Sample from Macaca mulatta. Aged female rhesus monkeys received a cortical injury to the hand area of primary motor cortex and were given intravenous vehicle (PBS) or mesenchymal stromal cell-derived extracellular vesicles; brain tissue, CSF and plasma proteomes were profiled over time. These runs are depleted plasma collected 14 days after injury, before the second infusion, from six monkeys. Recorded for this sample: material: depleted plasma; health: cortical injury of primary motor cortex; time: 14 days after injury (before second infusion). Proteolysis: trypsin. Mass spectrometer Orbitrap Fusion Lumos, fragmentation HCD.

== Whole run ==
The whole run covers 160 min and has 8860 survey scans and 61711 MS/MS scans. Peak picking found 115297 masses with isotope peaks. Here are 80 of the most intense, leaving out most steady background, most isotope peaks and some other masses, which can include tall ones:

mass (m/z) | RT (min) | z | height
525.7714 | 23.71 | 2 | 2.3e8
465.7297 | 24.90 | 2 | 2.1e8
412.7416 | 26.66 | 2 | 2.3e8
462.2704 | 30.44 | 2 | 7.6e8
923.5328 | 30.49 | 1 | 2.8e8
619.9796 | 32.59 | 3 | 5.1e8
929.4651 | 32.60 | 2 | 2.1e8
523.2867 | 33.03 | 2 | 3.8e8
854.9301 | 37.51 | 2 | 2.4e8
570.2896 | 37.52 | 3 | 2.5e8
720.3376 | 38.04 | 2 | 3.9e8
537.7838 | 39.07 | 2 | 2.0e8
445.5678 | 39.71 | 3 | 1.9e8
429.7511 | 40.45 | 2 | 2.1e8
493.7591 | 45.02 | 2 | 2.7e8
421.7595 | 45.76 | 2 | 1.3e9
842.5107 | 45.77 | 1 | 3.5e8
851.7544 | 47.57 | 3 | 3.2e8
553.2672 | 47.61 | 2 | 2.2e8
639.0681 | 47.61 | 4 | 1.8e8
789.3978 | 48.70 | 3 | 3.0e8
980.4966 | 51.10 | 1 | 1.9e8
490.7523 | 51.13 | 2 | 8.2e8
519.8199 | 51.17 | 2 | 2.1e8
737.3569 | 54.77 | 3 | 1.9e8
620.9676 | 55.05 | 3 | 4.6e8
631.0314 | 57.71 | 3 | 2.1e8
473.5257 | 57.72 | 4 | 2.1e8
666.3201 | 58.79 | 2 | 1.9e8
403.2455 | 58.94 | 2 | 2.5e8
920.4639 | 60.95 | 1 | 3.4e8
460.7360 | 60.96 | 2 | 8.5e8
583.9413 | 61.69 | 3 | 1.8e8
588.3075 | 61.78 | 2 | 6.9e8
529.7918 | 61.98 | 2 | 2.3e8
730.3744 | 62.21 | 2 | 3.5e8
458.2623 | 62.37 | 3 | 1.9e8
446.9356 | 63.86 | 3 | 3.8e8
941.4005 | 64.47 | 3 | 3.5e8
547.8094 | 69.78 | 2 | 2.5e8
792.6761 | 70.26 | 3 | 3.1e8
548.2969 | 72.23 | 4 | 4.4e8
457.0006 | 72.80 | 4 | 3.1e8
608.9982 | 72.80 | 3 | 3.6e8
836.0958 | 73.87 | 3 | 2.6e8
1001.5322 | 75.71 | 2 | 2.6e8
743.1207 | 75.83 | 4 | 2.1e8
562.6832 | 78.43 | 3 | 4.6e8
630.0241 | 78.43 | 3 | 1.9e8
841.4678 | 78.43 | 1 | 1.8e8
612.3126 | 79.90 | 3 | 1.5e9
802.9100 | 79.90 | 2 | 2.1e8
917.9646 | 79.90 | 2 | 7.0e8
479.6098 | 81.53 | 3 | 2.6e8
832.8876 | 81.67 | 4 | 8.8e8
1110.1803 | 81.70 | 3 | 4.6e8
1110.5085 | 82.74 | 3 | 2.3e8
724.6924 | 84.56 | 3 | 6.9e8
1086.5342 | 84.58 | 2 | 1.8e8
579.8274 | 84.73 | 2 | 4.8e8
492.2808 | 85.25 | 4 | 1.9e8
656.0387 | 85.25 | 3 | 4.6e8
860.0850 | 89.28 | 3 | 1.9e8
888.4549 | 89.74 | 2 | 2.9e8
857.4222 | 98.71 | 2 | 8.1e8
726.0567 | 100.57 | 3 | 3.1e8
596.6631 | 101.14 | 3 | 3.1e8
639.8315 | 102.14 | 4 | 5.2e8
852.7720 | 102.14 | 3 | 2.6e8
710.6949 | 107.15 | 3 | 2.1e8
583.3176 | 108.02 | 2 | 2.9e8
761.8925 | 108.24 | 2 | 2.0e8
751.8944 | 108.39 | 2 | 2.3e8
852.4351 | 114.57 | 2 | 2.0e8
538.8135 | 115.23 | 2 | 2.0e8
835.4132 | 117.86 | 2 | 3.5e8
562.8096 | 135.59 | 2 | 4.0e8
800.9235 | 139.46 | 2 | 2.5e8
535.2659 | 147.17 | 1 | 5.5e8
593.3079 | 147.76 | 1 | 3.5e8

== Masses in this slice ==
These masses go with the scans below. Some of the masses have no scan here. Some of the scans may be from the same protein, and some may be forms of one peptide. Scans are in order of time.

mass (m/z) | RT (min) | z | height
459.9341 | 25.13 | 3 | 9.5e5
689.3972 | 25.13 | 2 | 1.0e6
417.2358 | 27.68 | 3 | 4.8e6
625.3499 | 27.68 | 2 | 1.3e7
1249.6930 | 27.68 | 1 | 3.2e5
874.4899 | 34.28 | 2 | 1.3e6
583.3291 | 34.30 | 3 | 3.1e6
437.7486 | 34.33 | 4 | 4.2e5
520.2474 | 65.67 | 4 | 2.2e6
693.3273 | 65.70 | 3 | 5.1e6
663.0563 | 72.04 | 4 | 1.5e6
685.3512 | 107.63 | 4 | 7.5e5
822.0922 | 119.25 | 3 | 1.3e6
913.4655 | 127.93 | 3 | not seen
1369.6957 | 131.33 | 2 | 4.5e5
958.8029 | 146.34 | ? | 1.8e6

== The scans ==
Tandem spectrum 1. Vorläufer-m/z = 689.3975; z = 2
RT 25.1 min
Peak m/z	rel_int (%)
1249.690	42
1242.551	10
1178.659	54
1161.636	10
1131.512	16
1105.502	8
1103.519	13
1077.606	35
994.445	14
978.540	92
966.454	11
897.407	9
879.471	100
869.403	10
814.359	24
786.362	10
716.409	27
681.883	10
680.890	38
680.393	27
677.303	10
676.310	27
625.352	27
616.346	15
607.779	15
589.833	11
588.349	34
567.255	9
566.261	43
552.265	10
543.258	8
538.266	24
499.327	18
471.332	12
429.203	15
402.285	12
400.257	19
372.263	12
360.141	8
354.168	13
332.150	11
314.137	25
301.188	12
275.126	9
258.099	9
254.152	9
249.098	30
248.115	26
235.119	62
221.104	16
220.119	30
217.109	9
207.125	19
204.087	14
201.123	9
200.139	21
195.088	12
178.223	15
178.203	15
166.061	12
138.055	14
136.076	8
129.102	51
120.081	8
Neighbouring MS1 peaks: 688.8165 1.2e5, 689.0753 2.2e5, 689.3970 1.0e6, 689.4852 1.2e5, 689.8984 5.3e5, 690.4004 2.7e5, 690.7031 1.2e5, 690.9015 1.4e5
Potential peptides:
* KATVVYQGERVK (0.99)
Source protein: Beta-2-glycoprotein 1 (EGK_08894, G7NJA8)
Identified fragments:
y3	402.29
y5	588.35
y6	716.41
y7	879.47
y8	978.54
y9	1077.61
y10	1178.66
y10(2+)	589.83
y11	1249.69
y11(2+)	625.35
b2	200.14
b3	301.19
b4	400.26
b5	499.33
b11(2+)	616.35
y1-H2O	129.10
y10-NH3	1161.64
a4	372.26
a5	471.33
p-H2O(2+)	680.39
p-NH3(2+)	680.89
internal-TV	201.12
Imm-Y	136.08

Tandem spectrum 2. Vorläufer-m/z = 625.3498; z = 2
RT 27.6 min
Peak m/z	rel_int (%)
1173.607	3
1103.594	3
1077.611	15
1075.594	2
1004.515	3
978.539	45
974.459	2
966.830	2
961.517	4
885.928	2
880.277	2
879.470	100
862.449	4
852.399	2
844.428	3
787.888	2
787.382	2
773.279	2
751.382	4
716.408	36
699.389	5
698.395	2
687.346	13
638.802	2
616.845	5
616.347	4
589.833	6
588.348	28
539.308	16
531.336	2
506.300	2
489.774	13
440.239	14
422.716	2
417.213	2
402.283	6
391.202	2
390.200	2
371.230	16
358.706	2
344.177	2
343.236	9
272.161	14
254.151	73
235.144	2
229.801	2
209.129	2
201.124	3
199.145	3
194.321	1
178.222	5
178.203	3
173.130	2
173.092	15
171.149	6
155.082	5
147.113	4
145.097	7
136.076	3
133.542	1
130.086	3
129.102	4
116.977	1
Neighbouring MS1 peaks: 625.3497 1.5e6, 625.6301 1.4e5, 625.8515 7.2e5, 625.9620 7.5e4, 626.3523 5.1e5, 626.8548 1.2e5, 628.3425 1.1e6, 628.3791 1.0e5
Relative to scan 1, this peptide measures about 128.10 Da lighter. Shared peaks include that scan's y3, y5, y6, y7, y8, y9 and y10(2+). Shifted by that mass: scan 1's b3 to 173.09 (b2 here), b4 to 272.16 (b3 here), b5 to 371.23 (b4 here).
Potential peptides:
* ATVVYQGERVK (0.99)
Source protein: Beta-2-glycoprotein 1 (EGK_08894, G7NJA8)
Identified fragments:
y1	147.11
y3	402.28
y5	588.35
y6	716.41
y6(2+)	358.71
y7	879.47
y7(2+)	440.24
y8	978.54
y8(2+)	489.77
y9	1077.61
y9(2+)	539.31
y10(2+)	589.83
b2	173.09
b3	272.16
b4	371.23
b9	1004.52
b10	1103.59
y1-H2O	129.10
y1-NH3	130.09
y6-H2O	698.40
y7-NH3	862.45
y8-NH3	961.52
b2-H2O	155.08
b3-H2O	254.15
a2	145.10
a4	343.24
a10	1075.59
p-H2O(2+)	616.35
internal-VV-CO	171.15
internal-TV-CO	173.13
internal-VV	199.15
internal-TV	201.12
internal-VYQ	391.20
Imm-Y	136.08
p-H2O(2+) isotope	616.85

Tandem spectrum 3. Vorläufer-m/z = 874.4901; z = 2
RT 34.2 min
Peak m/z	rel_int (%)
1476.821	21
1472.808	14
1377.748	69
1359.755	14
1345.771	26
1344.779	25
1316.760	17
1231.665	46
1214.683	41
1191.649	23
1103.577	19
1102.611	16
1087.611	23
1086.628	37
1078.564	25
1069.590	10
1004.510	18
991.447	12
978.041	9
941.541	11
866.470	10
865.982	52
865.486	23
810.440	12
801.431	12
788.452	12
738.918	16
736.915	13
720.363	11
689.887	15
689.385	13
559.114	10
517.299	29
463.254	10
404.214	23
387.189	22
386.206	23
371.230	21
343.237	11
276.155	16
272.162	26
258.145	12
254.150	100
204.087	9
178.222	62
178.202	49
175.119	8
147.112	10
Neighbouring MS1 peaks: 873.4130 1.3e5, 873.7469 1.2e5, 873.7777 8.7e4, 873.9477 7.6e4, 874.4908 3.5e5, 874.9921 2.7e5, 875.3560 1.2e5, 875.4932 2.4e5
Compared with scan 2, the neutral mass is about 498.28 Da heavier. Shared peaks include scan 2's b3, b4, b9, b10 and y1. Shifted by that mass, divided by the ion's charge: scan 2's y5 to 1086.63 (y9 here), y6 to 1214.68 (y10 here), y7 to 1377.75 (y11 here), y7(2+) to 689.39 (y11(2+) here), y8 to 1476.82 (y12 here).
Potential peptides:
* ATVVYQGERVKIQEK (0.99)
Source protein: Beta-2-glycoprotein 1 (EGK_08894, G7NJA8)
Identified fragments:
y1	147.11
y2	276.16
y3	404.21
y4	517.30
y9	1086.63
y10	1214.68
y11	1377.75
y11(2+)	689.39
y12	1476.82
y12(2+)	738.92
y13(2+)	788.45
b3	272.16
b4	371.23
b9	1004.51
b10	1103.58
b11	1231.67
b12	1344.78
b13	1472.81
b13(2+)	736.92
b14(2+)	801.43
y2-H2O	258.15
y3-H2O	386.21
y3-NH3	387.19
y9-NH3	1069.59
y11-H2O	1359.76
b3-H2O	254.15
a4	343.24
p-H2O(2+)	865.49
p-NH3(2+)	865.98
internal-TVVY	463.25
y11(2+) isotope	689.89
b12 isotope	1345.77

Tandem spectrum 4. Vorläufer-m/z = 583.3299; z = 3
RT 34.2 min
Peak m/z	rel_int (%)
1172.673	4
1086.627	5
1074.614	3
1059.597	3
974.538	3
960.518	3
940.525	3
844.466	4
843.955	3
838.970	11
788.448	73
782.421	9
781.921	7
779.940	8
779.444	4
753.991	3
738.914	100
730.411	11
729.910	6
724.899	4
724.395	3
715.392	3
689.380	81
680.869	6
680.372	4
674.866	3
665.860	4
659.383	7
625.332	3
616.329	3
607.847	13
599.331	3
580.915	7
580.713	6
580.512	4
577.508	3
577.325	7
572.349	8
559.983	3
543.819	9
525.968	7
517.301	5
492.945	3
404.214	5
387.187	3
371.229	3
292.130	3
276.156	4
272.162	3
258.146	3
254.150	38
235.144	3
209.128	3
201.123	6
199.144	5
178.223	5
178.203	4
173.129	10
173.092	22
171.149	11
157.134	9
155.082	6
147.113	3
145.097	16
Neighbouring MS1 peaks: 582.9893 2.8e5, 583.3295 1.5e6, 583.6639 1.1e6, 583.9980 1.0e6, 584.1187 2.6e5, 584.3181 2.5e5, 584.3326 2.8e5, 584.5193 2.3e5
The same neutral mass as scan 3, at another charge and at about the same time. Recurring here: that scan's y1, y2, y3, y4, y9, y11(2+), y12(2+) and y13(2+).
Potential peptides:
* ATVVYQGERVKIQEK (0.99)
Source protein: Beta-2-glycoprotein 1 (EGK_08894, G7NJA8)
Identified fragments:
y1	147.11
y2	276.16
y3	404.21
y4	517.30
y9	1086.63
y9(2+)	543.82
y10(2+)	607.85
y11(2+)	689.38
y12(2+)	738.91
y12(3+)	492.95
y13(2+)	788.45
y13(3+)	525.97
y14(2+)	838.97
b2	173.09
b3	272.16
b4	371.23
y2-H2O	258.15
y3-NH3	387.19
y10-NH3(2+)	599.33
y11-H2O(2+)	680.37
y11-NH3(2+)	680.87
y12-H2O(2+)	729.91
y13-H2O(2+)	779.44
y13-NH3(2+)	779.94
b2-H2O	155.08
b3-H2O	254.15
a2	145.10
p-H2O(3+)	577.33
internal-VV-CO	171.15
internal-TV-CO	173.13
internal-VV	199.14
internal-TV	201.12
internal-YQ	292.13

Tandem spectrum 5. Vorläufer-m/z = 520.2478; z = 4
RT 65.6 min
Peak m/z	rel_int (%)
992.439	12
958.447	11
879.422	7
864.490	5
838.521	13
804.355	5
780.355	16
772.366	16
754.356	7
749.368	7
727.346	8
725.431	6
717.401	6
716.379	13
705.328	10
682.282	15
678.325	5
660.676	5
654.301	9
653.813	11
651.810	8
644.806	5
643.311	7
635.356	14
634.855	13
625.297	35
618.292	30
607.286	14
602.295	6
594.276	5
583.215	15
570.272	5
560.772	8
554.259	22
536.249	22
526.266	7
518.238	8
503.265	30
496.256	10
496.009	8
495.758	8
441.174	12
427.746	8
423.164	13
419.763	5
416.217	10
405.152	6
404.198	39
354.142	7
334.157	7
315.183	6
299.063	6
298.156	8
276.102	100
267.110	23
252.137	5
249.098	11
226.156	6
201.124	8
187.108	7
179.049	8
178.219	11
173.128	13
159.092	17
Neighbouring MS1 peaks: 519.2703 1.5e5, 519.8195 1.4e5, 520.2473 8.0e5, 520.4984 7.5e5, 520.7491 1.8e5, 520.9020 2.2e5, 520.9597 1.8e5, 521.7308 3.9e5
Potential peptides:
* EHSSLAFWKTDASDVKPC(cam) (0.99)
Source protein: Beta-2-glycoprotein 1 (EGK_08894, G7NJA8)
Identified fragments:
y1	179.05
y2	276.10
y3	404.20
y4	503.27
y4(2+)	252.14
y5	618.29
y6	705.33
y9	992.44
y10(2+)	560.77
y11(2+)	653.81
y12(2+)	727.35
b2	267.11
b3	354.14
b4	441.17
b5	554.26
b6	625.30
b7	772.37
b8	958.45
b11(2+)	651.81
y11-H2O(2+)	644.81
b2-H2O	249.10
b4-H2O	423.16
b5-H2O	536.25
b6-H2O	607.29
b7-H2O	754.36
b12-H2O(2+)	678.33
a5	526.27
internal-SL-CO	173.13
internal-SL	201.12
internal-KP	226.16
internal-WK	315.18
internal-FW	334.16
internal-KTDA	416.22
Imm-W	159.09
Looks chimeric with: HGTDDGVVWM(ox)NWK/3 at m/z 520.90, with b6 583.22, y4 594.28, b7 682.28, y5 780.36, y6 879.42

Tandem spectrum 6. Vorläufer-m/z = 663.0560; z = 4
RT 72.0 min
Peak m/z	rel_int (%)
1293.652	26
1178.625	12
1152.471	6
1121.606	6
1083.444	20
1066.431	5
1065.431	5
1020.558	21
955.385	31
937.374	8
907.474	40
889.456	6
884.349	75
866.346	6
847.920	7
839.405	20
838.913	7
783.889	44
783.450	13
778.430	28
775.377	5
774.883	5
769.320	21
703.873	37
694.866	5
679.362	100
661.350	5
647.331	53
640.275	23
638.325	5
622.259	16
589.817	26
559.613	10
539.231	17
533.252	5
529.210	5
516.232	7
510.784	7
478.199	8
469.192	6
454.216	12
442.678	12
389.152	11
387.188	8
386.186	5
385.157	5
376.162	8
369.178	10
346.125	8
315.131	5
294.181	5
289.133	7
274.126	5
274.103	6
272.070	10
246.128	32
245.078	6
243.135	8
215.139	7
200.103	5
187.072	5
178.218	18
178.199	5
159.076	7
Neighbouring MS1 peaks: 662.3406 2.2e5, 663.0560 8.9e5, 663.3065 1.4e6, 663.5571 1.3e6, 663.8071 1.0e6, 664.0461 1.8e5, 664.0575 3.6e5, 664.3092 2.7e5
Potential peptides:
* KC(cam)SYTEDAQC(cam)IDGTIEVPKC(cam)FK (0.99)
Source protein: Beta-2-glycoprotein 1 (EGK_08894, G7NJA8)
Identified fragments:
y2	294.18
y3	454.22
y5	679.36
y6	778.43
y7	907.47
y8	1020.56
y8(2+)	510.78
y9	1121.61
y10	1178.63
y10(2+)	589.82
y11	1293.65
y11(2+)	647.33
y12(2+)	703.87
y13(2+)	783.89
y14(2+)	847.92
b2	289.13
b3	376.16
b4	539.23
b5	640.28
b6	769.32
b7	884.35
b7(2+)	442.68
b8	955.39
b8(2+)	478.20
b9	1083.44
y7-H2O	889.46
y11-H2O(2+)	638.33
y12-H2O(2+)	694.87
y13-H2O(2+)	774.88
y13-NH3(2+)	775.38
y14-H2O(2+)	838.91
y14-NH3(2+)	839.41
b8-H2O	937.37
b8-H2O(2+)	469.19
b9-H2O	1065.43
internal-GT	159.08
internal-DA	187.07
internal-AQ	200.10
internal-TI	215.14
internal-IE	243.14
internal-ED	245.08
internal-DGT	274.10
internal-DAQ	315.13
internal-TED	346.13
internal-PKC(cam)	386.19
internal-IDGT	387.19
internal-C(cam)ID	389.15
internal-PKC(cam)F	533.25
b9-H2O isotope	1066.43

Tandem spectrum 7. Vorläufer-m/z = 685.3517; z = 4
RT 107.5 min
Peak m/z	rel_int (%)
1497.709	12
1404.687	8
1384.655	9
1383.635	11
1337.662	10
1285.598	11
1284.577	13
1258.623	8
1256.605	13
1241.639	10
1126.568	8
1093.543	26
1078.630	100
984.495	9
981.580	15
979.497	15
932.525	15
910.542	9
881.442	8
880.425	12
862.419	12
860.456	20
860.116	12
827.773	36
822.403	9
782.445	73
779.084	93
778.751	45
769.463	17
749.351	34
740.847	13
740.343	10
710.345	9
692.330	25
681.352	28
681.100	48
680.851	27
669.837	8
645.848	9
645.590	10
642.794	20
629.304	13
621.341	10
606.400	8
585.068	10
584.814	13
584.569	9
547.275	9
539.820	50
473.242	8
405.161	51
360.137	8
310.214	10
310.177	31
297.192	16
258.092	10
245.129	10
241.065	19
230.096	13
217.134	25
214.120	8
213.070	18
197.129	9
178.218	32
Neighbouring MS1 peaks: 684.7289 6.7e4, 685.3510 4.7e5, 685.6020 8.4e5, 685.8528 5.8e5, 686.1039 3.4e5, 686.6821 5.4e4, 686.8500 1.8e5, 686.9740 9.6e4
Potential peptides:
* C(cam)PFPLRPDN(-nh3)GFVNYPAKPVLYYK (0.65)
Source protein: Beta-2-glycoprotein 1 (EGK_08894, G7NJA8), if the peptide is right
Identified fragments:
y2	310.18
y3	473.24
y6	782.45
y7	910.54
y8	981.58
y9	1078.63
y9(2+)	539.82
y17(2+)	984.50
y20(3+)	778.75
y21(3+)	827.77
y22(3+)	860.12
b2	258.09
b3	405.16
b11	1284.58
b11(2+)	642.79
b12	1383.64
b12(2+)	692.33
b13	1497.71
b13(2+)	749.35
b13-H2O(2+)	740.34
b13-NH3(2+)	740.85
a2	230.10
p-H2O(4+)	680.85
p-NH3(4+)	681.10
internal-PV	197.13
internal-VN	214.12
internal-PF-CO	217.13
internal-PF	245.13
internal-PAK	297.19
internal-PVL	310.21
internal-PAKPVL	606.40
p-NH3(4+) isotope	681.35
y20(3+) isotope	779.08
y22(3+) isotope	860.46

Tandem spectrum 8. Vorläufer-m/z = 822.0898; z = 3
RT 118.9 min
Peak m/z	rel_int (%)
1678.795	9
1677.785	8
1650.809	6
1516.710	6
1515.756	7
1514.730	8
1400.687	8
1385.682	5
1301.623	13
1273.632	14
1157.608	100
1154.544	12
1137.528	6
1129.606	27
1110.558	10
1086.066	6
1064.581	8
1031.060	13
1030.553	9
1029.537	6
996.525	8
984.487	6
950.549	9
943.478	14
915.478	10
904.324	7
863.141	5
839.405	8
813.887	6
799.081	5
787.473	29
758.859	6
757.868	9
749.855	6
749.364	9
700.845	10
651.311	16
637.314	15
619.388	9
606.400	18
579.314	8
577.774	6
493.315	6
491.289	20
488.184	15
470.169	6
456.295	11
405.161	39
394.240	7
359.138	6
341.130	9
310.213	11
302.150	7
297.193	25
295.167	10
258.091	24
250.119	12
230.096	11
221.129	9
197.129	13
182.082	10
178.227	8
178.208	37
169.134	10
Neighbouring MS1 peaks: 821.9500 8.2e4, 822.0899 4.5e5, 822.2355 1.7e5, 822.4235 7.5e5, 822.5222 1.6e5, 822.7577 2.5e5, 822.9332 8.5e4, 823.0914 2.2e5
Potential peptides:
* C(cam)PFPLRPDNGFVNYPAKPVLY (0.99)
Source protein: Beta-2-glycoprotein 1 (EGK_08894, G7NJA8)
Identified fragments:
y1	182.08
y2	295.17
y3	394.24
y4	491.29
y5	619.39
y7	787.47
y8	950.55
y9	1064.58
y18(2+)	1030.55
b2	258.09
b3	405.16
b10	1154.54
b10(2+)	577.77
b11	1301.62
b11(2+)	651.31
b12	1400.69
b12(2+)	700.85
b13	1514.73
b13(2+)	757.87
b14	1677.79
b14(2+)	839.41
b10-NH3	1137.53
a2	230.10
internal-PAK	297.19
internal-PVL	310.21
internal-PAKPV	493.32
internal-PAKPVL	606.40
y18(2+) isotope	1031.06
b14 isotope	1678.80

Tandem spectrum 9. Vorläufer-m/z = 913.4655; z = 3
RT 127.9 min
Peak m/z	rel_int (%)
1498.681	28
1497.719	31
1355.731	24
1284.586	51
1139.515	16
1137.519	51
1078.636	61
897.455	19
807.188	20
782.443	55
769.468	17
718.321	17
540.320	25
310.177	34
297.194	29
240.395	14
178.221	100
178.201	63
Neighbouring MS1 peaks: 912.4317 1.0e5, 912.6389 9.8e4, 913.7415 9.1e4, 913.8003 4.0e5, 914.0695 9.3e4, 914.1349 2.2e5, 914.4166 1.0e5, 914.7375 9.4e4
Potential peptides:
* C(cam)PFPLRPDN(-nh3)GFVNYPAKPVLYYK (0.35)
Source protein: Beta-2-glycoprotein 1 (EGK_08894, G7NJA8), if the peptide is right
Identified fragments:
y2	310.18
y6	782.44
y9	1078.64
y11	1355.73
b10	1137.52
b11	1284.59
b13	1497.72
internal-PAK	297.19

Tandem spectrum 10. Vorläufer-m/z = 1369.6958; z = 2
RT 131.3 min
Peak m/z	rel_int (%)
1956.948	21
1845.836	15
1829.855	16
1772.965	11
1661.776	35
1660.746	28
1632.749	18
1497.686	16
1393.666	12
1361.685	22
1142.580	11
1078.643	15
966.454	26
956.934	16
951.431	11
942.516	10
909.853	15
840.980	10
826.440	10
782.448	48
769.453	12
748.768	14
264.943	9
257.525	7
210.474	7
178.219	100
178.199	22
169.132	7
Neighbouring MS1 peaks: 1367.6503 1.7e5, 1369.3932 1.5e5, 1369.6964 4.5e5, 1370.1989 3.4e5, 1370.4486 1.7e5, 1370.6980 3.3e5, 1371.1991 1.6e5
Potential peptides:
* C(pyrocam)PFPLRPDNGFVNYPAKPVLYYK (0.35)
Source protein: Beta-2-glycoprotein 1 (EGK_08894, G7NJA8), if the peptide is right
Identified fragments:
y6	782.45
y9	1078.64
y15	1772.97
b8	966.45
b13	1497.69
b14	1660.75
b17	1956.95

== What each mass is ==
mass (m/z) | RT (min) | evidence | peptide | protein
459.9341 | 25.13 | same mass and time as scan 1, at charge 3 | KATVVYQGERVK | Beta-2-glycoprotein 1 (G7NJA8)
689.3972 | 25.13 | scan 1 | KATVVYQGERVK | Beta-2-glycoprotein 1 (G7NJA8)
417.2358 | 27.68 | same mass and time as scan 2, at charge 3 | ATVVYQGERVK | Beta-2-glycoprotein 1 (G7NJA8)
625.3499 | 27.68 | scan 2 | ATVVYQGERVK | Beta-2-glycoprotein 1 (G7NJA8)
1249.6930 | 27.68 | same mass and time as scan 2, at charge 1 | ATVVYQGERVK | Beta-2-glycoprotein 1 (G7NJA8)
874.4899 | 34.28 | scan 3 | ATVVYQGERVKIQEK | Beta-2-glycoprotein 1 (G7NJA8)
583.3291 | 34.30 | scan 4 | ATVVYQGERVKIQEK | Beta-2-glycoprotein 1 (G7NJA8)
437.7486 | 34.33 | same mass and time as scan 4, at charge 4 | ATVVYQGERVKIQEK | Beta-2-glycoprotein 1 (G7NJA8)
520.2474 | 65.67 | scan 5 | EHSSLAFWKTDASDVKPC(cam) | Beta-2-glycoprotein 1 (G7NJA8)
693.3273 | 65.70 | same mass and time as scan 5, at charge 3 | EHSSLAFWKTDASDVKPC(cam) | Beta-2-glycoprotein 1 (G7NJA8)
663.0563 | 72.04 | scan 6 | KC(cam)SYTEDAQC(cam)IDGTIEVPKC(cam)FK | Beta-2-glycoprotein 1 (G7NJA8)
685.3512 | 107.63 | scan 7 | C(cam)PFPLRPDN(-nh3)GFVNYPAKPVLYYK (uncertain) | Beta-2-glycoprotein 1 (G7NJA8), if the peptide is right
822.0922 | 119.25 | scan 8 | C(cam)PFPLRPDNGFVNYPAKPVLY | Beta-2-glycoprotein 1 (G7NJA8)
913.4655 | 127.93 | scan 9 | C(cam)PFPLRPDN(-nh3)GFVNYPAKPVLYYK (only a guess) | Beta-2-glycoprotein 1 (G7NJA8), if the peptide is right
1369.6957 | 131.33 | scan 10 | C(pyrocam)PFPLRPDNGFVNYPAKPVLYYK (only a guess) | Beta-2-glycoprotein 1 (G7NJA8), if the peptide is right
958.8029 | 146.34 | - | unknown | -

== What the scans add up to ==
- Scans 1, 2, 3, 4, 5, 6 and 8: 6 peptides of Beta-2-glycoprotein 1 (EGK_08894, G7NJA8). These scans cover residues 205-225, 270-285 and 306-345 of its 345 residues. Scans 7, 9 and 10 may belong here too.